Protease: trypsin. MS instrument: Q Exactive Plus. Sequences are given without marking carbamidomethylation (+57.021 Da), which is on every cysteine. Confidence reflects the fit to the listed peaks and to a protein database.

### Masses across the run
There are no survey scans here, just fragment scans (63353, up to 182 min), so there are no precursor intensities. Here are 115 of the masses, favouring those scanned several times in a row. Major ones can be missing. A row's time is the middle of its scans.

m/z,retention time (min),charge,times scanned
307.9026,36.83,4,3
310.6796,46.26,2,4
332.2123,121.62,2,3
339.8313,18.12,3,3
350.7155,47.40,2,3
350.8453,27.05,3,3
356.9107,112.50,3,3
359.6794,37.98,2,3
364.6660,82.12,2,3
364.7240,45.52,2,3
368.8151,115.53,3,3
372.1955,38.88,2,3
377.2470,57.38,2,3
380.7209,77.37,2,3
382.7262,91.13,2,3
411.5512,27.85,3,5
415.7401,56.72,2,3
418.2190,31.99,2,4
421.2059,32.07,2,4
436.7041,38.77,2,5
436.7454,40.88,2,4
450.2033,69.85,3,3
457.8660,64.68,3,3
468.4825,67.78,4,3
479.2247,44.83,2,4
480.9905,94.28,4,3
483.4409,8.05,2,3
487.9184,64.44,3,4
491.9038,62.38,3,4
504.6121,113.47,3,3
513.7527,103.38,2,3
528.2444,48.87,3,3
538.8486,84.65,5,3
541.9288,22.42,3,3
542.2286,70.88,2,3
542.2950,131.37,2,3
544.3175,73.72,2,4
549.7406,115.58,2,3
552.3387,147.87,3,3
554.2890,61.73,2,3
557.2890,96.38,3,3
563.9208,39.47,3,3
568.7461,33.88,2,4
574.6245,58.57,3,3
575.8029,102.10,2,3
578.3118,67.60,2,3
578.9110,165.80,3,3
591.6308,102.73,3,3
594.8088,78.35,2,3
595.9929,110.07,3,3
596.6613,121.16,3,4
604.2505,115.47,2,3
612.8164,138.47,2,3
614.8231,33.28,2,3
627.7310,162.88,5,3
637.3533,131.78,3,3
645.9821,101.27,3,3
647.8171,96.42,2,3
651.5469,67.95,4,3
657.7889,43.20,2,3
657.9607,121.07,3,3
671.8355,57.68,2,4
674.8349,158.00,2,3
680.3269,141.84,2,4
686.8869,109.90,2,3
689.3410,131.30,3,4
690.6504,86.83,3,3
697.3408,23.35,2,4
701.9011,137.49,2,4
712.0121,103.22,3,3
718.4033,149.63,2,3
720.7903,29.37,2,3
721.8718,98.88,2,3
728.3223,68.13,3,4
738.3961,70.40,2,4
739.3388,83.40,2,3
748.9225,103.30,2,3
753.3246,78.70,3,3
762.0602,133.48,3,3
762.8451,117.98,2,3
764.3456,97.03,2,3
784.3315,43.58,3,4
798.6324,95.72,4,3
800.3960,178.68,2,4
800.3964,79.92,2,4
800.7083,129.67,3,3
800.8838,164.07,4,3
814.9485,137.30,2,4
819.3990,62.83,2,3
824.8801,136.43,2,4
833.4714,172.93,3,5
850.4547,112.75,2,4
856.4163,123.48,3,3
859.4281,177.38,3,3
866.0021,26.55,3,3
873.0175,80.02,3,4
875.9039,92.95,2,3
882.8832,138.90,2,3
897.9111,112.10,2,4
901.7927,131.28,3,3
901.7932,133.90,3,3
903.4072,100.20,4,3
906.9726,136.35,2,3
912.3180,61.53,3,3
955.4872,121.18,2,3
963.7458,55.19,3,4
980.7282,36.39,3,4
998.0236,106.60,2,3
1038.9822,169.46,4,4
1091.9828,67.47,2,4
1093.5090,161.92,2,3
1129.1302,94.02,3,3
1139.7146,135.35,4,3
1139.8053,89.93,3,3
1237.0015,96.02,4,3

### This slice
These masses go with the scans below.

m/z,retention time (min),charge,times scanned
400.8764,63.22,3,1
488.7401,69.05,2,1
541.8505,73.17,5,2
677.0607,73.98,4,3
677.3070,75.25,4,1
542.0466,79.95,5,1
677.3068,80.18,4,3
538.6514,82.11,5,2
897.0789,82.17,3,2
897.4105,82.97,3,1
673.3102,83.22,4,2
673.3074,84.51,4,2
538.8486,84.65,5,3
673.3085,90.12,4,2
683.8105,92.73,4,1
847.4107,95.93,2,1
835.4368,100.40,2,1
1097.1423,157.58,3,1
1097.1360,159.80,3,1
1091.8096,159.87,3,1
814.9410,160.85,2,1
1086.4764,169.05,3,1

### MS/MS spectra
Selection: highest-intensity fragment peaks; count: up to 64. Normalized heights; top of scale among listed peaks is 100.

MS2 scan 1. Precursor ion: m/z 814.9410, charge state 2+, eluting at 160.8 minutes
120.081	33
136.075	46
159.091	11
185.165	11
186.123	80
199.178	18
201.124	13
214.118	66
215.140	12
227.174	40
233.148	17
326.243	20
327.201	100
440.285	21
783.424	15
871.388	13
Explained peaks: 233.148 = y2+ +TL | 214.118 = b2+ +NV | 327.201 = b3+ +L | 440.285 = b4+ +I | 783.424 = b7+ +VED | 215.140 = y2-H2O+ | 186.123 = a2+ | 199.178 = LI-CO internal | 227.174 = LI internal | 326.243 = VLI internal
Likeliest peptide: NVLIVEDIIDTGNTL (confidence 90%)

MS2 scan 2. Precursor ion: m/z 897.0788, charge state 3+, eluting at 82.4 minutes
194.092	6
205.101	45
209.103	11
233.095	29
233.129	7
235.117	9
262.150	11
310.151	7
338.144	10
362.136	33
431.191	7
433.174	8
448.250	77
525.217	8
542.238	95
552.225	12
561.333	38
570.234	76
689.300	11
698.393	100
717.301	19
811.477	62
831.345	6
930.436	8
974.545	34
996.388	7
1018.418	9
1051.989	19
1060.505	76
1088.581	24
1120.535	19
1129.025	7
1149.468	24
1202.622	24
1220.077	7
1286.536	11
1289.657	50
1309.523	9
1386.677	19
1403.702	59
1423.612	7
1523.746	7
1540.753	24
Explained peaks: 262.150 = y2+ +SR | 448.250 = y4+ +SV | 561.333 = y5+ +L | 698.393 = y6+ +H | 811.477 = y7+ +L | 974.545 = y8+ +Y | 1088.581 = y9+ +N | 1202.622 = y10+ +N | 1289.657 = y11+ +S | 1403.702 = y12+ +N | 1540.753 = y13+ +H | 930.436 = y16++ +STM | 1060.505 = y18++ +PY | 1129.025 = y19++ +H | 233.095 = b2+ +TM | 362.136 = b3+ +E | 433.174 = b4+ +A | 570.234 = b5+ +H | 1018.418 = b9+ | 1149.468 = b10+ +M | 1286.536 = b11+ +H | 1386.677 = y12-NH3+ | 1523.746 = y13-NH3+ | 1051.989 = y18-NH3++ | 1220.077 = y21-H2O++ | 552.225 = b5-H2O+ | 205.101 = a2+ | 542.238 = a5+ | 209.103 = AH internal | 235.117 = HP internal | 338.144 = EAH internal | 717.301 = PYSTMH internal
Likeliest peptide: TMEAHPYSTMHNSNNYLHLSVSR (confidence 99%)

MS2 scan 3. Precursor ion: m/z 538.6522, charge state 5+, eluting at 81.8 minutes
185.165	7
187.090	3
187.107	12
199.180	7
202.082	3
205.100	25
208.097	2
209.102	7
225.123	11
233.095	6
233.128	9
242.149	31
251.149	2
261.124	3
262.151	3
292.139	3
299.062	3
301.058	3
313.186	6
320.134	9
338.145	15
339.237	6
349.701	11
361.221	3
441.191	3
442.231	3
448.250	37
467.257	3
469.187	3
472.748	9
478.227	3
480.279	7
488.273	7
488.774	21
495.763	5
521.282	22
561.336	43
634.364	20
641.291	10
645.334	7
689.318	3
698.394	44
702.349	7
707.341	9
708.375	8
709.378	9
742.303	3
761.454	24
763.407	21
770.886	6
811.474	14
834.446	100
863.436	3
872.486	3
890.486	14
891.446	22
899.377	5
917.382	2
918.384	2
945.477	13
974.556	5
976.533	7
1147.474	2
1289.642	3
The same neutral mass as scan 2, at another charge. Recurring here: scan 2's b2+, y2+, y4+, y5+, y6+, y7+, y8+ and y11+.
Explained peaks: 262.151 = y2+ +SR | 361.221 = y3+ +V | 448.250 = y4+ +S | 561.336 = y5+ +L | 698.394 = y6+ +H | 349.701 = y6++ | 811.474 = y7+ +L | 974.556 = y8+ +Y | 1289.642 = y11+ +SNN | 645.334 = y11++ | 702.349 = y12++ +N | 770.886 = y13++ +H | 707.341 = y18+++ | 233.095 = b2+ +TM | 917.382 = b8+ | 899.377 = b8-H2O+ | 205.100 = a2+ | 320.134 = EAH-H2O internal | 338.145 = EAH internal | 469.187 = MEAH internal | 918.384 = b8+ 13C
Likeliest peptide: TMEAHPYSTMHNSNNYLHLSVSR (confidence 99%)

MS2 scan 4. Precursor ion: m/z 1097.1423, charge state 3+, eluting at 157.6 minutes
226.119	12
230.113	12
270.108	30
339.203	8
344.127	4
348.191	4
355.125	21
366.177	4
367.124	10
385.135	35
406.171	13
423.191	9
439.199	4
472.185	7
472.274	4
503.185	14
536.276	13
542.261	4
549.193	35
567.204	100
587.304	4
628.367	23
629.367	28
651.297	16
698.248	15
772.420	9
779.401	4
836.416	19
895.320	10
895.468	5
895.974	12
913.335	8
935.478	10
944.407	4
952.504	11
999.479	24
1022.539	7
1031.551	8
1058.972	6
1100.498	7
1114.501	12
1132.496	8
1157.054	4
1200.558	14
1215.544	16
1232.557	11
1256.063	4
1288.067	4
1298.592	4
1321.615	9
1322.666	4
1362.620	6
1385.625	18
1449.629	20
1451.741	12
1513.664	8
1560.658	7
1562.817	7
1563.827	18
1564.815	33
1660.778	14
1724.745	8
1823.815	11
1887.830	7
Explained peaks: 423.191 = y3+ +M[Oxidation]EK | 536.276 = y4+ +L | 651.297 = y5+ +D | 779.401 = y6+ +K | 836.416 = y7+ +G | 999.479 = y8+ +Y | 1114.501 = y9+ +D | 1215.544 = y10+ +T | 1449.629 = y12+ +SM[Oxidation] | 1724.745 = y14+ +FQ | 1887.830 = y15+ +Y | 944.407 = y15++ | 1058.972 = y17++ +TQ | 1132.496 = y18++ +F | 1232.557 = y20++ +SL | 355.125 = b4+ | 567.204 = b6+ +PD | 698.248 = b7+ +M | 913.335 = b9+ +QS | 406.171 = y3-NH3+ | 472.274 = y4-CH4SO+ | 587.304 = y5-CH4SO+ | 772.420 = y7-CH4SO+ | 935.478 = y8-CH4SO+ | 1298.592 = y11-CH4SO+ | 1385.625 = y12-CH4SO+ | 1560.658 = y13-NH3+ | 1823.815 = y15-CH4SO+ | 1100.498 = y18-CH4SO++ | 1200.558 = y20-CH4SO++ | 1288.067 = y21-NH3++ | 549.193 = b6-H2O+ | 895.320 = b9-H2O+ | 270.108 = a3+ | 230.113 = TQ internal | 344.127 = PDM internal | 348.191 = SLF internal | 385.135 = DGPD internal | 439.199 = QYF internal | 472.185 = PDMQ internal
Likeliest peptide: [Gln->pyro-Glu]-QADGPDMQSLFTQYFQSM[Oxidation]TDYGKDLM[Oxidation]EK (confidence 99%)

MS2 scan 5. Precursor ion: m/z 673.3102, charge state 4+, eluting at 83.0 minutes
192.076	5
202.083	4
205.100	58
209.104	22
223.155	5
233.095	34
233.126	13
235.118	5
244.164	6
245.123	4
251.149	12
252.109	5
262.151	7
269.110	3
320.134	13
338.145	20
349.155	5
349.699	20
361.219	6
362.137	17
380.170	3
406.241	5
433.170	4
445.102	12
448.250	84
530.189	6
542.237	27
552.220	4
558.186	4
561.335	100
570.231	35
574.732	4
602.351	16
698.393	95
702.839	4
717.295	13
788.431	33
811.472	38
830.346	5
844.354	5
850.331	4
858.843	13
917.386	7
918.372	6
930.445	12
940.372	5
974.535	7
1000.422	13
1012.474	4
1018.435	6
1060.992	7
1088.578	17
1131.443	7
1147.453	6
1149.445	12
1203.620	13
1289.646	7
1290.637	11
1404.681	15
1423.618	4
Against scan 3, the neutral mass is about 0.99 Da heavier. The peaks in common include that scan's y2+, y3+, y4+, y5+, y6+, y6++, y7+ and y8+. Shifted by that mass, divided by the ion's charge: scan 3's y11+ to 1290.637, y12++ to 702.839.
Explained peaks: 262.151 = y2+ +SR | 361.219 = y3+ +V | 448.250 = y4+ +S | 561.335 = y5+ +L | 698.393 = y6+ +H | 349.699 = y6++ | 811.472 = y7+ +L | 406.241 = y7++ | 974.535 = y8+ +Y | 1088.578 = y9+ +N | 1203.620 = y10+ +N[Deamidated] | 1290.637 = y11+ +S | 1404.681 = y12+ +N | 702.839 = y12++ | 1012.474 = y17++ | 1060.992 = y18++ +P | 233.095 = b2+ +TM | 362.137 = b3+ +E | 433.170 = b4+ +A | 570.231 = b5+ +H | 830.346 = b7+ +PY | 917.386 = b8+ +S | 1018.435 = b9+ +T | 858.843 = b15++ | 940.372 = b16++ +Y | 245.123 = y2-NH3+ | 552.220 = b5-H2O+ | 1000.422 = b9-H2O+ | 1131.443 = b10-H2O+ | 850.331 = b15-NH3++ | 205.100 = a2+ | 542.237 = a5+ | 202.083 = NS internal | 209.104 = AH internal | 223.155 = LH-CO internal | 235.118 = HP internal | 251.149 = LH internal | 252.109 = HN internal | 320.134 = EAH-H2O internal | 338.145 = EAH internal | 717.295 = PYSTMH internal
Likeliest peptide: TMEAHPYSTMHNSN[Deamidated]NYLHLSVSR (confidence 75%); alternatively TMEAHPYSTMHN[Deamidated]SNNYLHLSVSR (confidence 15%); alternatively TMEAHPYSTMHNSNN[Deamidated]YLHLSVSR (confidence 5%)

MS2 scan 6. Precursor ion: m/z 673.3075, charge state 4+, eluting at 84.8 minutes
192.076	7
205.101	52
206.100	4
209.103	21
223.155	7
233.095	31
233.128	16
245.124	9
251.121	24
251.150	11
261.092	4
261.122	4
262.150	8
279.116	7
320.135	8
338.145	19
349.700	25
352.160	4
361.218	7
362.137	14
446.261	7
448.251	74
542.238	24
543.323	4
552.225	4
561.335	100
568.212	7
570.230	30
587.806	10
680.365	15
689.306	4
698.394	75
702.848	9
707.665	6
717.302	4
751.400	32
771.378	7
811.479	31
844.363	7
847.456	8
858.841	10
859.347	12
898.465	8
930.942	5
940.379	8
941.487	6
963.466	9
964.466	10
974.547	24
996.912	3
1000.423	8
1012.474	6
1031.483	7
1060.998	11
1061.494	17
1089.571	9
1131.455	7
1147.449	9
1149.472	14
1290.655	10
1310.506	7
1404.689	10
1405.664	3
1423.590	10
Against scan 3, this peptide measures about 0.98 Da heavier. The peaks in common include that scan's y2+, y3+, y4+, y5+, y6+, y6++, y7+ and y8+. Moved by the same mass, divided by the ion's charge: scan 3's y12++ to 702.848, y13++ to 771.378, y18+++ to 707.665.
Explained peaks: 262.150 = y2+ +SR | 361.218 = y3+ +V | 448.251 = y4+ +S | 561.335 = y5+ +L | 698.394 = y6+ +H | 349.700 = y6++ | 811.479 = y7+ +L | 974.547 = y8+ +Y | 1089.571 = y9+ +N[Deamidated] | 1290.655 = y11+ +SN | 1404.689 = y12+ +N | 702.848 = y12++ | 771.378 = y13++ +H | 930.942 = y16++ +STM | 1012.474 = y17++ +Y | 1060.998 = y18++ +P | 707.665 = y18+++ | 233.095 = b2+ +TM | 362.137 = b3+ +E | 570.230 = b5+ +AH | 1149.472 = b10+ | 858.841 = b15++ | 940.379 = b16++ +Y | 996.912 = b17++ +L | 245.124 = y2-NH3+ | 543.323 = y5-H2O+ | 552.225 = b5-H2O+ | 1000.423 = b9-H2O+ | 1131.455 = b10-H2O+ | 205.101 = a2+ | 542.238 = a5+ | 209.103 = AH internal | 223.155 = LH-CO internal | 233.128 = PY-CO internal | 251.150 = LH internal | 261.092 = ME internal | 261.122 = PY internal | 320.135 = EAH-H2O internal | 338.145 = EAH internal | 717.302 = PYSTMH internal | 859.347 = b15++ 13C | 1061.494 = y18++ 13C
Likeliest peptide: TMEAHPYSTMHNSNN[Deamidated]YLHLSVSR (confidence 90%); alternatively TMEAHPYSTMHNSN[Deamidated]NYLHLSVSR (confidence 5%)

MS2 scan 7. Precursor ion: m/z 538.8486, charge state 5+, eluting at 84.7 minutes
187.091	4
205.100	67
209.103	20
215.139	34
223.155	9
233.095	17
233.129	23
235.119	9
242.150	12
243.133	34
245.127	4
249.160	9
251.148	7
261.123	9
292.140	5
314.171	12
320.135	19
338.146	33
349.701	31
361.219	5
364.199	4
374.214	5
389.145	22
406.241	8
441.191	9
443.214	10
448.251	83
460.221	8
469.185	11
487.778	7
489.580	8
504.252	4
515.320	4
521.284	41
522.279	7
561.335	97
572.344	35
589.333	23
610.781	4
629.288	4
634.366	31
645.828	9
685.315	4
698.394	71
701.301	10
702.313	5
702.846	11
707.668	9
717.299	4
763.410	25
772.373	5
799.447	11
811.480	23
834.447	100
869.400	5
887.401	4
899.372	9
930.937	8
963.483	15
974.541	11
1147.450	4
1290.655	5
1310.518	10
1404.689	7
Explained peaks: 361.219 = y3+ +VSR | 448.251 = y4+ +S | 561.335 = y5+ +L | 698.394 = y6+ +H | 349.701 = y6++ | 811.480 = y7+ +L | 406.241 = y7++ | 974.541 = y8+ +Y | 487.778 = y8++ | 1290.655 = y11+ +SNN[Deamidated] | 645.828 = y11++ | 1404.689 = y12+ +N | 702.846 = y12++ | 930.937 = y16++ | 707.668 = y18+++ +PY | 233.095 = b2+ +TM | 245.127 = y2-NH3+ | 899.372 = b8-H2O+ | 205.100 = a2+ | 209.103 = AH internal | 223.155 = LH-CO internal | 233.129 = PY-CO internal | 235.119 = HP internal | 251.148 = LH internal | 261.123 = PY internal | 320.135 = EAH-H2O internal | 338.146 = EAH internal | 469.185 = MEAH internal | 717.299 = PYSTMH internal
Likeliest peptide: TMEAHPYSTMHNSNN[Deamidated]YLHLSVSR (confidence 50%); alternatively TMEAHPYSTMHNSN[Deamidated]NYLHLSVSR (confidence 45%)

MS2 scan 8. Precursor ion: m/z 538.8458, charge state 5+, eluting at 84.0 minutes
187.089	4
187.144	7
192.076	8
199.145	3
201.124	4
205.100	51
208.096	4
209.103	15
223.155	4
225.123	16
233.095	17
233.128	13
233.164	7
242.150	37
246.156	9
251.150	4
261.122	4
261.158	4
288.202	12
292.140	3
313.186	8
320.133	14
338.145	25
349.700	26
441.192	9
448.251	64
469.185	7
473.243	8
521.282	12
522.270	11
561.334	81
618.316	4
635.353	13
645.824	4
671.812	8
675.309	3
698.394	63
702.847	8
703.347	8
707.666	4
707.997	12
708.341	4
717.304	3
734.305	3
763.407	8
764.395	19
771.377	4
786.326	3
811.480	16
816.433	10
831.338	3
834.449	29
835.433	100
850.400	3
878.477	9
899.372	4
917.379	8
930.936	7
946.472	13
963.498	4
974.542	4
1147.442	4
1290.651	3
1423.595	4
Same neutral mass as scan 6, at another charge. A modification may sit on another residue here, which would move the fragments between the two sites. Shared peaks include scan 6's y6++, y7+, y8+, y11+, y12++, y13++, y16++ and y18+++.
Explained peaks: 448.251 = y4+ | 561.334 = y5+ +L | 698.394 = y6+ +H | 349.700 = y6++ | 811.480 = y7+ +L | 974.542 = y8+ +Y | 1290.651 = y11+ +SN[Deamidated]N | 645.824 = y11++ | 702.847 = y12++ +N | 771.377 = y13++ +H | 930.936 = y16++ +STM | 675.309 = y17+++ +Y | 707.666 = y18+++ +P | 233.095 = b2+ +TM | 917.379 = b8+ | 899.372 = b8-H2O+ | 205.100 = a2+ | 201.124 = LS internal | 209.103 = AH internal | 223.155 = LH-CO internal | 233.128 = PY-CO internal | 251.150 = LH internal | 261.122 = PY internal | 320.133 = EAH-H2O internal | 338.145 = EAH internal | 469.185 = MEAH internal | 717.304 = PYSTMH internal | 703.347 = y12++ 13C
Likeliest peptide: TMEAHPYSTMHNSN[Deamidated]NYLHLSVSR (confidence 55%); alternatively TMEAHPYSTMHNSNN[Deamidated]YLHLSVSR (confidence 40%)

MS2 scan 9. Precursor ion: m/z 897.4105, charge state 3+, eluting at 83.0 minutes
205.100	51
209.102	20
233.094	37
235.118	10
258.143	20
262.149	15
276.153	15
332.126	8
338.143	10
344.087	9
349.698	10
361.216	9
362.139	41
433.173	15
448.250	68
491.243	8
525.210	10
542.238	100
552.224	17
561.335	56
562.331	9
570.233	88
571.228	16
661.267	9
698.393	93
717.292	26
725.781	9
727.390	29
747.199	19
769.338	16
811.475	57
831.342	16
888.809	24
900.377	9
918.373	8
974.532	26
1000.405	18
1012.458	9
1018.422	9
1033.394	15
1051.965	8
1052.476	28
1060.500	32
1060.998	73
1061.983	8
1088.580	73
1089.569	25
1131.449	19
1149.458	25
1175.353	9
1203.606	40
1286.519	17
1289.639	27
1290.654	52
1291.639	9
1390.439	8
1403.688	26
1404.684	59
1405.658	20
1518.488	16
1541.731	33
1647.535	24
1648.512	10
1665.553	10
Same neutral mass as scan 6, in a different charge state, but 2 min earlier. A modification may sit on another residue here, which would move the fragments between the two sites. Shared peaks include that scan's y6+, y6++, y7+, y8+, y11+, y12+, y17++ and y18++.
Explained peaks: 262.149 = y2+ +SR | 361.216 = y3+ +V | 448.250 = y4+ +S | 561.335 = y5+ +L | 698.393 = y6+ +H | 349.698 = y6++ | 811.475 = y7+ +L | 974.532 = y8+ +Y | 1088.580 = y9+ +N | 1203.606 = y10+ +N[Deamidated] | 1290.654 = y11+ +S | 1404.684 = y12+ +N | 1541.731 = y13+ +H | 1012.458 = y17++ | 1060.998 = y18++ +P | 233.094 = b2+ +TM | 362.139 = b3+ +E | 433.173 = b4+ +A | 570.233 = b5+ +H | 1018.422 = b9+ | 1149.458 = b10+ +M | 1286.519 = b11+ +H | 1052.476 = y18-NH3++ | 552.224 = b5-H2O+ | 1000.405 = b9-H2O+ | 1131.449 = b10-H2O+ | 205.100 = a2+ | 542.238 = a5+ | 209.102 = AH internal | 235.118 = HP internal | 332.126 = MEA internal | 338.143 = EAH internal
Likeliest peptide: TMEAHPYSTMHNSN[Deamidated]NYLHLSVSR (confidence 80%); alternatively TMEAHPYSTMHNSNN[Deamidated]YLHLSVSR (confidence 15%)

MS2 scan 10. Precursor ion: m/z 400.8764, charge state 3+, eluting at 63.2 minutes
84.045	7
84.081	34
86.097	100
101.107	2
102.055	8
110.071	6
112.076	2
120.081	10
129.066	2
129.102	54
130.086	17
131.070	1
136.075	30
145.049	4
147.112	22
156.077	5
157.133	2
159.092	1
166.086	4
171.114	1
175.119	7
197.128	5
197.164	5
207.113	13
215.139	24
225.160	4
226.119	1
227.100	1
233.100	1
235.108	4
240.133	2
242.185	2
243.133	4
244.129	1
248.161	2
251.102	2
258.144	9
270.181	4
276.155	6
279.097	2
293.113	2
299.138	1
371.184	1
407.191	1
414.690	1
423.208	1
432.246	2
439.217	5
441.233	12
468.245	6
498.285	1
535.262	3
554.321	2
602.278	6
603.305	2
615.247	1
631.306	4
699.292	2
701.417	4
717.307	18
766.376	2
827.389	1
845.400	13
Explained peaks: 147.112 = y1+ +K | 276.155 = y2+ +E | 439.217 = y3+ +Y | 602.278 = y4+ +Y | 717.307 = y5+ +D | 845.400 = y6+ +K | 423.208 = y6++ | 243.133 = b2+ +IE | 129.102 = y1-H2O+ | 130.086 = y1-NH3+ | 258.144 = y2-H2O+ | 699.292 = y5-H2O+ | 827.389 = y6-H2O+ | 414.690 = y6-NH3++ | 535.262 = y8-H2O++ | 215.139 = a2+ | 242.185 = IK internal | 244.129 = KD internal | 251.102 = DY-CO internal | 279.097 = DY internal | 293.113 = YE internal | 407.191 = KDY internal | 84.045 = immonium E-H2O | 84.081 = immonium K-NH3 | 86.097 = immonium L/I | 101.107 = immonium K | 102.055 = immonium E | 136.075 = immonium Y
Likeliest peptide: IEIKDYYEK (confidence 99%)

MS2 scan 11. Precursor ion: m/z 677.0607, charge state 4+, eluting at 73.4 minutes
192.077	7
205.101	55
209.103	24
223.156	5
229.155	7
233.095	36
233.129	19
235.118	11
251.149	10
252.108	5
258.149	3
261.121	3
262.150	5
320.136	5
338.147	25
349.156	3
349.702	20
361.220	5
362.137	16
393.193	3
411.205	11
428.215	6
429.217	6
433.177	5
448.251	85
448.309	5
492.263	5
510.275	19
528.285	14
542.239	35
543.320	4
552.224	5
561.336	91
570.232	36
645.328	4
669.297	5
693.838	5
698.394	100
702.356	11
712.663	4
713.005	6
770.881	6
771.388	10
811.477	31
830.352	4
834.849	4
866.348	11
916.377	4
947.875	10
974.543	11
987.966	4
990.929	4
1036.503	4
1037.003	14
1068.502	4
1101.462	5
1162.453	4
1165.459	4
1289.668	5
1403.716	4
Against scan 3, this peptide measures about 15.99 Da heavier. Recurring here: that scan's y6+, y6++, y7+, y8+, y11+, y11++, y12++ and y13++. Moved by the same mass, divided by the ion's charge: that scan's y18+++ to 712.663.
Explained peaks: 262.150 = y2+ +SR | 361.220 = y3+ +V | 448.251 = y4+ +S | 561.336 = y5+ +L | 698.394 = y6+ +H | 349.702 = y6++ | 811.477 = y7+ +L | 974.543 = y8+ +Y | 1289.668 = y11+ +SNN | 645.328 = y11++ | 1403.716 = y12+ +N | 702.356 = y12++ | 770.881 = y13++ +H | 1068.502 = y18++ | 712.663 = y18+++ | 233.095 = b2+ +TM | 362.137 = b3+ +E | 433.177 = b4+ +A | 570.232 = b5+ +H | 830.352 = b7+ +PY | 1165.459 = b10+ +STM[Oxidation] | 866.348 = b15++ | 947.875 = b16++ +Y | 543.320 = y5-H2O+ | 693.838 = y12-NH3++ | 1036.503 = y18-CH4SO++ | 552.224 = b5-H2O+ | 1101.462 = b10-CH4SO+ | 205.101 = a2+ | 542.239 = a5+ | 209.103 = AH internal | 223.156 = LH-CO internal | 233.129 = PY-CO internal | 235.118 = HP internal | 251.149 = LH internal | 252.108 = HN internal | 261.121 = PY internal | 320.136 = EAH-H2O internal | 338.147 = EAH internal | 771.388 = y13++ 13C
Likeliest peptide: TMEAHPYSTM[Oxidation]HNSNNYLHLSVSR (confidence 99%)

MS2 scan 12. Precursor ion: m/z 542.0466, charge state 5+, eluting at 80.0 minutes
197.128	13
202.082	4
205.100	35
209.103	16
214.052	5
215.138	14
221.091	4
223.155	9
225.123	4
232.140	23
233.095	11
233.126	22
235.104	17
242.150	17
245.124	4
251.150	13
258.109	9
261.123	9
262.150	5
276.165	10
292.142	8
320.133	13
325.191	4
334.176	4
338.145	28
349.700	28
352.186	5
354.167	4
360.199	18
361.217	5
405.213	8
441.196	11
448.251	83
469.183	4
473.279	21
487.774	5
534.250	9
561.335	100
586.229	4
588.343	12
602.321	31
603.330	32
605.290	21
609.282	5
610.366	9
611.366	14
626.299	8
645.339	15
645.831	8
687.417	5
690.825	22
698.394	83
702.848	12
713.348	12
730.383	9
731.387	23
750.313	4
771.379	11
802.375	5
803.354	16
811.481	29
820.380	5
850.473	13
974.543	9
Explained peaks: 262.150 = y2+ +SR | 361.217 = y3+ +V | 448.251 = y4+ +S | 561.335 = y5+ +L | 698.394 = y6+ +H | 349.700 = y6++ | 811.481 = y7+ +L | 974.543 = y8+ +Y | 487.774 = y8++ | 645.831 = y11++ +SN[Deamidated]N | 702.848 = y12++ +N | 771.379 = y13++ +H | 233.095 = b2+ +TM | 586.229 = b5+ +EAH[Oxidation] | 245.124 = y2-NH3+ | 205.100 = a2+ | 202.082 = NS internal | 223.155 = LH-CO internal | 233.126 = PY-CO internal | 251.150 = LH internal | 261.123 = PY internal
Likeliest peptide: TMEAH[Oxidation]PYSTMHNSN[Deamidated]NYLHLSVSR (confidence 25%); alternatively TM[Oxidation]EAHPYSTMHN[Deamidated]SNNYLHLSVSR (confidence 20%); alternatively TM[Oxidation]EAHPYSTMHNSNN[Deamidated]YLHLSVSR (confidence 20%); alternatively TMEAHPYSTM[Oxidation]HNSN[Deamidated]NYLHLSVSR (confidence 15%)

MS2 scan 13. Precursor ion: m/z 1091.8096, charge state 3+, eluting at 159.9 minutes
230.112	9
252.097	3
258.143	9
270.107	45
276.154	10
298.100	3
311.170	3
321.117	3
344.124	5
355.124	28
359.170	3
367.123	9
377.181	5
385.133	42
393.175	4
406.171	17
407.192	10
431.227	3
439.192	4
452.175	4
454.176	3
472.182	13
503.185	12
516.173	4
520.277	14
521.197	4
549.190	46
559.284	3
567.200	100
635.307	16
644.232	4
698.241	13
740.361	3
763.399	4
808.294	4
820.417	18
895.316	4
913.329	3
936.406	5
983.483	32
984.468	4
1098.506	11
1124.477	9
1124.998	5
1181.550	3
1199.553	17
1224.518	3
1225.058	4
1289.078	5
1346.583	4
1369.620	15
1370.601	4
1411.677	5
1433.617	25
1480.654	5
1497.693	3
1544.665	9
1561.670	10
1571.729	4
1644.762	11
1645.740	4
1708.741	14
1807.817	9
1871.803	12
Against scan 4, the neutral mass is about 16.00 Da lighter. The peaks in common include that scan's b4+, b6+, b7+ and b9+. Moved by the same mass: that scan's y3+ to 407.192, y4+ to 520.277, y5+ to 635.307, y6+ to 763.399, y7+ to 820.417.
Explained peaks: 276.154 = y2+ +EK | 407.192 = y3+ +M | 520.277 = y4+ +L | 635.307 = y5+ +D | 763.399 = y6+ +K | 820.417 = y7+ +G | 983.483 = y8+ +Y | 1098.506 = y9+ +D | 1199.553 = y10+ +T | 1346.583 = y11+ +M[Oxidation] | 1433.617 = y12+ +S | 1561.670 = y13+ +Q | 1708.741 = y14+ +F | 1871.803 = y15+ +Y | 936.406 = y15++ | 298.100 = b3+ +[Gln->pyro-Glu]-QAD | 355.124 = b4+ +G | 452.175 = b5+ +P | 567.200 = b6+ +D | 698.241 = b7+ +M | 913.329 = b9+ +QS | 258.143 = y2-H2O+ | 1181.550 = y10-H2O+ | 1369.620 = y12-CH4SO+ | 1807.817 = y15-CH4SO+ | 549.190 = b6-H2O+ | 808.294 = b8-H2O+ | 895.316 = b9-H2O+ | 270.107 = a3+ | 230.112 = TQ internal | 344.124 = PDM internal | 359.170 = FTQ-H2O internal | 377.181 = FTQ internal | 385.133 = DGPD internal | 393.175 = TQY internal | 439.192 = QYF internal | 472.182 = PDMQ internal
Likeliest peptide: [Gln->pyro-Glu]-QADGPDMQSLFTQYFQSM[Oxidation]TDYGKDLMEK (confidence 99%)

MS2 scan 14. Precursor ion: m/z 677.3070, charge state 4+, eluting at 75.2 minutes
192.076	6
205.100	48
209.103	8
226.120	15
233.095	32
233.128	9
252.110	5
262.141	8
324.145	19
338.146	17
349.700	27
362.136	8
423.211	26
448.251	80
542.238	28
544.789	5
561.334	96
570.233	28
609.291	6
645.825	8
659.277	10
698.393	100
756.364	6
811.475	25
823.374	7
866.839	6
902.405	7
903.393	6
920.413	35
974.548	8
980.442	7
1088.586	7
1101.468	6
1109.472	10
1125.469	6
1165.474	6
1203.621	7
Against scan 11, this peptide measures about 0.99 Da heavier. The peaks in common include that scan's b5+, b10+, y4+, y5+, y6+, y6++, y7+ and y8+. Shifted by that mass, divided by the ion's charge: that scan's b15++ to 866.839, y11++ to 645.825.
Explained peaks: 448.251 = y4+ | 561.334 = y5+ +L | 698.393 = y6+ +H | 349.700 = y6++ | 811.475 = y7+ +L | 974.548 = y8+ +Y | 1088.586 = y9+ +N | 544.789 = y9++ | 1203.621 = y10+ +N[Deamidated] | 645.825 = y11++ +S | 233.095 = b2+ +TM | 362.136 = b3+ +E | 570.233 = b5+ +AH | 1165.474 = b10+ | 866.839 = b15++ | 1101.468 = b10-CH4SO+ | 205.100 = a2+ | 542.238 = a5+ | 209.103 = AH internal | 252.110 = HN internal | 338.146 = EAH internal
Likeliest peptide: TMEAHPYSTM[Oxidation]HNSN[Deamidated]NYLHLSVSR (confidence 70%); alternatively TMEAHPYSTM[Oxidation]HNSNN[Deamidated]YLHLSVSR (confidence 10%); alternatively TMEAHPYSTM[Oxidation]HN[Deamidated]SNNYLHLSVSR (confidence 5%); alternatively TMEAHPYSTMH[Oxidation]NSN[Deamidated]NYLHLSVSR (confidence 5%)

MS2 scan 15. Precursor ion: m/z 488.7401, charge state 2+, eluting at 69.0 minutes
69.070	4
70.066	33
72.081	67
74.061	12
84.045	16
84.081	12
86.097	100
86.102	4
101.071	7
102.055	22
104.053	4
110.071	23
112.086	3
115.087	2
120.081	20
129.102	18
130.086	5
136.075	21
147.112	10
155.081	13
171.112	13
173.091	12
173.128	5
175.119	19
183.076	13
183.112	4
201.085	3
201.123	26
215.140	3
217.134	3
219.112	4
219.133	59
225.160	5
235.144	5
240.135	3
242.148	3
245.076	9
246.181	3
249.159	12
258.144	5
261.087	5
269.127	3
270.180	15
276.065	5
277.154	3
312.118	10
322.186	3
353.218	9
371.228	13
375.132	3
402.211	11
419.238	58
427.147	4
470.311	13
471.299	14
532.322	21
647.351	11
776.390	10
Explained peaks: 175.119 = y1+ +R | 322.186 = y2+ +F | 419.238 = y3+ +P | 532.322 = y4+ +I | 647.351 = y5+ +D | 776.390 = y6+ +E | 201.085 = b2+ +EA | 402.211 = y3-NH3+ | 183.076 = b2-H2O+ | 312.118 = b3-H2O+ | 427.147 = b4-H2O+ | 102.055 = a1+ | 173.091 = a2+ | 245.076 = ED internal | 70.066 = immonium P | 84.045 = immonium E-H2O | 86.097 = immonium L/I | 112.086 = immonium R-NH3 | 120.081 = immonium F
Likeliest peptide: EAEDIPFR (confidence 99%)

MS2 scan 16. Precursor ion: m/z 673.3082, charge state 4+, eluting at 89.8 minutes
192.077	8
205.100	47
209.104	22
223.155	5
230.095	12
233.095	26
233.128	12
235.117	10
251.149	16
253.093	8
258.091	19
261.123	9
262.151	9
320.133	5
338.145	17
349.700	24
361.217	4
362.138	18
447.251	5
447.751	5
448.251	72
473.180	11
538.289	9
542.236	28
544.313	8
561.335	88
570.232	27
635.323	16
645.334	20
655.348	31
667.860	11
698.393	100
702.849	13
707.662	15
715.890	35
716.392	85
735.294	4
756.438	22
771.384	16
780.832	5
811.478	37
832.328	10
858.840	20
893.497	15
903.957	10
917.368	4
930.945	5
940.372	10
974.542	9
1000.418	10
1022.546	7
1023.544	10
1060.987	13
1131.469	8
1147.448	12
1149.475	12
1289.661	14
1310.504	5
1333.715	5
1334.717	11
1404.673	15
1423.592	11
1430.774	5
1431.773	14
Same precursor as scan 6, but 5 min later. A modification may sit on another residue here, which would move the fragments between the two sites. Recurring here: scan 6's y7+, y8+, y12+, y12++, y13++, y16++, y18++ and y18+++.
Explained peaks: 262.151 = y2+ +SR | 361.217 = y3+ +V | 448.251 = y4+ +S | 561.335 = y5+ +L | 698.393 = y6+ +H | 349.700 = y6++ | 811.478 = y7+ +L | 974.542 = y8+ +Y | 1289.661 = y11+ +SNN | 645.334 = y11++ | 1404.673 = y12+ +N[Deamidated] | 702.849 = y12++ | 771.384 = y13++ +H | 930.945 = y16++ +STM | 1060.987 = y18++ +PY | 707.662 = y18+++ | 233.095 = b2+ +TM | 362.138 = b3+ +E | 570.232 = b5+ +AH | 917.368 = b8+ +PYS | 1149.475 = b10+ +TM | 858.840 = b15++ | 940.372 = b16++ +Y | 544.313 = y5-NH3+ | 1000.418 = b9-H2O+ | 1131.469 = b10-H2O+ | 205.100 = a2+ | 542.236 = a5+ | 209.104 = AH internal | 223.155 = LH-CO internal | 233.128 = PY-CO internal | 235.117 = HP internal | 251.149 = LH internal | 253.093 = HN[Deamidated] internal | 261.123 = PY internal | 320.133 = EAH-H2O internal | 338.145 = EAH internal
Likeliest peptide: TMEAHPYSTMHN[Deamidated]SNNYLHLSVSR (confidence 98%)

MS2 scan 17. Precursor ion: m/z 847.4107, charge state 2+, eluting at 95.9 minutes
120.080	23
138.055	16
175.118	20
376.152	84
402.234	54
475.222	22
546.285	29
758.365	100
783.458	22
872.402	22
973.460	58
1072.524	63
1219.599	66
Explained peaks: 402.234 = y4+ | 546.285 = y6+ +GS | 758.365 = y8+ +PD | 872.402 = y9+ +N | 973.460 = y10+ +T | 1072.524 = y11+ +V | 1219.599 = y12+ +F | 376.152 = b3+ +DLM[Oxidation] | 475.222 = b4+ +V | 120.080 = immonium F
Likeliest peptide: DLM[Oxidation]VFVTNPDGSPASK (confidence 99%)

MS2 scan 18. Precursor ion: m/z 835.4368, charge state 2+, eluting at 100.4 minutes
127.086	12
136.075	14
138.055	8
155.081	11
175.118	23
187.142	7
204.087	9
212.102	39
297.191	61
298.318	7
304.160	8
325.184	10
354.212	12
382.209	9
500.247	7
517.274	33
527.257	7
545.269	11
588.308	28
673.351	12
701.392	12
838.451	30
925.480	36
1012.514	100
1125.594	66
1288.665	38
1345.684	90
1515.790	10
Explained peaks: 175.118 = y1+ +R | 304.160 = y2+ +E | 517.274 = y4+ +NV | 588.308 = y5+ +A | 701.392 = y6+ +I | 838.451 = y7+ +H | 925.480 = y8+ +S | 1012.514 = y9+ +S | 1125.594 = y10+ +L | 1288.665 = y11+ +Y | 1345.684 = y12+ +G | 673.351 = y12++ | 1515.790 = y14+ +GL | 155.081 = b2+ +GP | 212.102 = b3+ +G | 325.184 = b4+ +L | 382.209 = b5+ +G | 545.269 = b6+ +Y | 500.247 = y4-NH3+ | 527.257 = b6-H2O+ | 127.086 = a2+ | 297.191 = a4+ | 354.212 = a5+ | 136.075 = immonium Y
Likeliest peptide: GPGLGYLSSHIANVER (confidence 99%)

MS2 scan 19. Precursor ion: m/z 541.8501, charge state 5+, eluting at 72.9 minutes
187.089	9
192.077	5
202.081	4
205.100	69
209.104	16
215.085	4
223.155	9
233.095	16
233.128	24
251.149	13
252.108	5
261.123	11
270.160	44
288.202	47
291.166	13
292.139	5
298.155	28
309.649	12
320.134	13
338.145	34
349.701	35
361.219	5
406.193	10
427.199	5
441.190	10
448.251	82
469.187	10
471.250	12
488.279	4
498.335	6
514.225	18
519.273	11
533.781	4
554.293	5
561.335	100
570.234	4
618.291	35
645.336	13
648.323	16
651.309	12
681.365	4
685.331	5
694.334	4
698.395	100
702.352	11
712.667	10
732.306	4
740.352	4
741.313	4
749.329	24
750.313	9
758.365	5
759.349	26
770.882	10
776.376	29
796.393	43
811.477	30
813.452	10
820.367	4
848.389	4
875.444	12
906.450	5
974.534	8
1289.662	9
Same neutral mass as scan 11, in a different charge state and at about the same time. The peaks in common include that scan's y6++, y7+, y8+, y11+, y11++, y12++, y13++ and y18+++.
Explained peaks: 361.219 = y3+ +VSR | 448.251 = y4+ +S | 561.335 = y5+ +L | 698.395 = y6+ +H | 349.701 = y6++ | 811.477 = y7+ +L | 974.534 = y8+ +Y | 1289.662 = y11+ +SNN | 645.336 = y11++ | 702.352 = y12++ +N | 770.882 = y13++ +H | 712.667 = y18+++ | 233.095 = b2+ +TM | 570.234 = b5+ +EAH | 681.365 = y6-NH3+ | 215.085 = b2-H2O+ | 205.100 = a2+ | 202.081 = NS internal | 209.104 = AH internal | 223.155 = LH-CO internal | 233.128 = PY-CO internal | 251.149 = LH internal | 252.108 = HN internal | 261.123 = PY internal | 320.134 = EAH-H2O internal | 338.145 = EAH internal | 469.187 = MEAH internal
Likeliest peptide: TMEAHPYSTM[Oxidation]HNSNNYLHLSVSR (confidence 99%)

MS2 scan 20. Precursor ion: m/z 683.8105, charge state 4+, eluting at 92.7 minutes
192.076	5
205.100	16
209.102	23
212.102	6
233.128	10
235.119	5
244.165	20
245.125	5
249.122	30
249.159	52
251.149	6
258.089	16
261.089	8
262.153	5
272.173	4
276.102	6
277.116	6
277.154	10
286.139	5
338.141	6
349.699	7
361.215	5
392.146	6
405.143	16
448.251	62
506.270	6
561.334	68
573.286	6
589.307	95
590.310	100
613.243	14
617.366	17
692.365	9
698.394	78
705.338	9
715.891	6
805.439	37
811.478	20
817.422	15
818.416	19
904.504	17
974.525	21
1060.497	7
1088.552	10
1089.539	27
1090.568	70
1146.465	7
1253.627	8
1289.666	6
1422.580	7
Compared with scan 3, the neutral mass is about 42.99 Da heavier. Shared peaks include that scan's y2+, y3+, y4+, y5+, y6+, y6++, y7+ and y11+.
Explained peaks: 262.153 = y2+ +SR | 361.215 = y3+ +V | 448.251 = y4+ +S | 561.334 = y5+ +L | 698.394 = y6+ +H | 349.699 = y6++ | 811.478 = y7+ +L | 974.525 = y8+ +Y | 1289.666 = y11+ +SNN | 1060.497 = y18++ | 276.102 = b2+ +[Carbamyl]-TM | 405.143 = b3+ +E | 613.243 = b5+ +AH | 245.125 = y2-NH3+ | 258.089 = b2-H2O+
Likeliest peptide: [Carbamyl]-TMEAHPYSTMHNSNNYLHLSVSR (confidence 90%)

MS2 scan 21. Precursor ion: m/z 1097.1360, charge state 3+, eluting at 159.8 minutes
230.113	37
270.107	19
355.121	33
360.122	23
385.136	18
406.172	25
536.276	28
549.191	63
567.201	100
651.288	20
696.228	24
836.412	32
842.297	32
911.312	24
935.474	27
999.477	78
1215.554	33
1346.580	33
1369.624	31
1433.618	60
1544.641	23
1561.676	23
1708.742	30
The same precursor as scan 4, but 2 min later. A modification may sit on another residue here, which would move the fragments between the two sites. Shared peaks include that scan's b4+, b6+, y4+, y5+, y7+, y8+ and y10+.
Explained peaks: 536.276 = y4+ | 651.288 = y5+ +D | 836.412 = y7+ +GK | 999.477 = y8+ +Y | 1215.554 = y10+ +TD | 1346.580 = y11+ +M | 1433.618 = y12+ +S | 1561.676 = y13+ +Q | 1708.742 = y14+ +F | 355.121 = b4+ | 567.201 = b6+ +PD | 842.297 = b8+ +M[Oxidation]Q | 935.474 = y8-CH4SO+ | 1369.624 = y12-CH4SO+ | 1544.641 = y13-NH3+ | 549.191 = b6-H2O+ | 696.228 = b7-H2O+ | 911.312 = b9-H2O+ | 270.107 = a3+ | 230.113 = TQ internal | 360.122 = PDM[Oxidation] internal | 385.136 = DGPD internal
Likeliest peptide: [Gln->pyro-Glu]-QADGPDM[Oxidation]QSLFTQYFQSMTDYGKDLM[Oxidation]EK (confidence 90%)

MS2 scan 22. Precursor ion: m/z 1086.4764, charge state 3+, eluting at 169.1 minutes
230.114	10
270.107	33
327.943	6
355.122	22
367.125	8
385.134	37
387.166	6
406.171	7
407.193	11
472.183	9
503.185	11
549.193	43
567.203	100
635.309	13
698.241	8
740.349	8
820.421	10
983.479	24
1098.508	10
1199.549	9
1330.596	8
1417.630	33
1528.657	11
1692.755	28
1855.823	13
Compared with scan 13, the neutral mass is about 16.00 Da lighter. Recurring here: that scan's b6+, b7+, y3+, y5+, y7+, y8+, y9+ and y10+. Moved by the same mass: that scan's y11+ to 1330.596, y12+ to 1417.630, y14+ to 1692.755, y15+ to 1855.823.
Explained peaks: 407.193 = y3+ +MEK | 635.309 = y5+ +DL | 820.421 = y7+ +GK | 983.479 = y8+ +Y | 1098.508 = y9+ +D | 1199.549 = y10+ +T | 1330.596 = y11+ +M | 1417.630 = y12+ +S | 1692.755 = y14+ +FQ | 1855.823 = y15+ +Y | 355.122 = b4+ | 567.203 = b6+ +PD | 698.241 = b7+ +M | 1528.657 = y13-NH3+ | 549.193 = b6-H2O+ | 270.107 = a3+ | 230.114 = TQ internal | 385.134 = DGPD internal | 472.183 = PDMQ internal
Likeliest peptide: [Gln->pyro-Glu]-QADGPDMQSLFTQYFQSMTDYGKDLMEK (confidence 90%)

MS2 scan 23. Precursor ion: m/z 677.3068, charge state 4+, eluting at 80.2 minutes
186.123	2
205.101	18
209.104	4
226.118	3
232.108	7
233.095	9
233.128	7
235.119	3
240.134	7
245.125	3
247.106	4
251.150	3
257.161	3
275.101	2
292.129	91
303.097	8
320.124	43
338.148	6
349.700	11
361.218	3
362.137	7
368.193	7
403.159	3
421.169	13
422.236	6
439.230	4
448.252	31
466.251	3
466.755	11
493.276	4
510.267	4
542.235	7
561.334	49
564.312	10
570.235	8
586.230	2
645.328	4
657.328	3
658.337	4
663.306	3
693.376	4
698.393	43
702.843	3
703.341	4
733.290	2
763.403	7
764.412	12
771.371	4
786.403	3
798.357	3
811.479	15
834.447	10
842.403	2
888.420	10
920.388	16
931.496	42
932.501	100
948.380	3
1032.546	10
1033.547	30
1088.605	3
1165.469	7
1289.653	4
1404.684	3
Against scan 19, this peptide measures about 0.98 Da heavier. The peaks in common include that scan's y3+, y4+, y5+, y6+, y6++, y7+, y11+ and y11++. Moved by the same mass, divided by the ion's charge: that scan's y12++ to 702.843, y13++ to 771.371.
Explained peaks: 361.218 = y3+ +VSR | 448.252 = y4+ +S | 561.334 = y5+ +L | 698.393 = y6+ +H | 349.700 = y6++ | 811.479 = y7+ +L | 1289.653 = y11+ | 645.328 = y11++ | 1404.684 = y12+ +N[Deamidated] | 702.843 = y12++ | 771.371 = y13++ +H | 233.095 = b2+ +TM | 362.137 = b3+ +E | 570.235 = b5+ +AH | 1165.469 = b10+ | 948.380 = b16++ | 245.125 = y2-NH3+ | 205.101 = a2+ | 542.235 = a5+ | 338.148 = EAH internal | 703.341 = y12++ 13C
Likeliest peptide: TMEAHPYSTM[Oxidation]HN[Deamidated]SNNYLHLSVSR (confidence 85%); alternatively TMEAH[Oxidation]PYSTMHN[Deamidated]SNNYLHLSVSR (confidence 5%)

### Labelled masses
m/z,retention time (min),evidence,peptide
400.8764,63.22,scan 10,IEIKDYYEK
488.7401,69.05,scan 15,EAEDIPFR
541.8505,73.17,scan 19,TMEAHPYSTM[Oxidation]HNSNNYLHLSVSR
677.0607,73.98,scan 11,TMEAHPYSTM[Oxidation]HNSNNYLHLSVSR
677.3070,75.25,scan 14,TMEAHPYSTM[Oxidation]HNSN[Deamidated]NYLHLSVSR (site uncertain)
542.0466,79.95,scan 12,TMEAH[Oxidation]PYSTMHNSN[Deamidated]NYLHLSVSR (only a guess)
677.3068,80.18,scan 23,TMEAHPYSTM[Oxidation]HN[Deamidated]SNNYLHLSVSR (site uncertain)
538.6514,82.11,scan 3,TMEAHPYSTMHNSNNYLHLSVSR
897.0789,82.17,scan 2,TMEAHPYSTMHNSNNYLHLSVSR
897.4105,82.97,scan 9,TMEAHPYSTMHNSN[Deamidated]NYLHLSVSR (site uncertain)
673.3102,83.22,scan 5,TMEAHPYSTMHNSN[Deamidated]NYLHLSVSR (site uncertain)
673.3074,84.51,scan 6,TMEAHPYSTMHNSNN[Deamidated]YLHLSVSR (site uncertain)
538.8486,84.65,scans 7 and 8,TMEAHPYSTMHNSN[Deamidated]NYLHLSVSR (site uncertain)
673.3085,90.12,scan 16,TMEAHPYSTMHN[Deamidated]SNNYLHLSVSR
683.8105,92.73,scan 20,[Carbamyl]-TMEAHPYSTMHNSNNYLHLSVSR
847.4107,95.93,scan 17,DLM[Oxidation]VFVTNPDGSPASK
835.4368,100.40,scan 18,GPGLGYLSSHIANVER
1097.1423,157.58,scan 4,[Gln->pyro-Glu]-QADGPDMQSLFTQYFQSM[Oxidation]TDYGKDLM[Oxidation]EK
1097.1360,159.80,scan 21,[Gln->pyro-Glu]-QADGPDM[Oxidation]QSLFTQYFQSMTDYGKDLM[Oxidation]EK
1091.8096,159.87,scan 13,[Gln->pyro-Glu]-QADGPDMQSLFTQYFQSM[Oxidation]TDYGKDLMEK
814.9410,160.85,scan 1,NVLIVEDIIDTGNTL
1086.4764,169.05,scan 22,[Gln->pyro-Glu]-QADGPDMQSLFTQYFQSMTDYGKDLMEK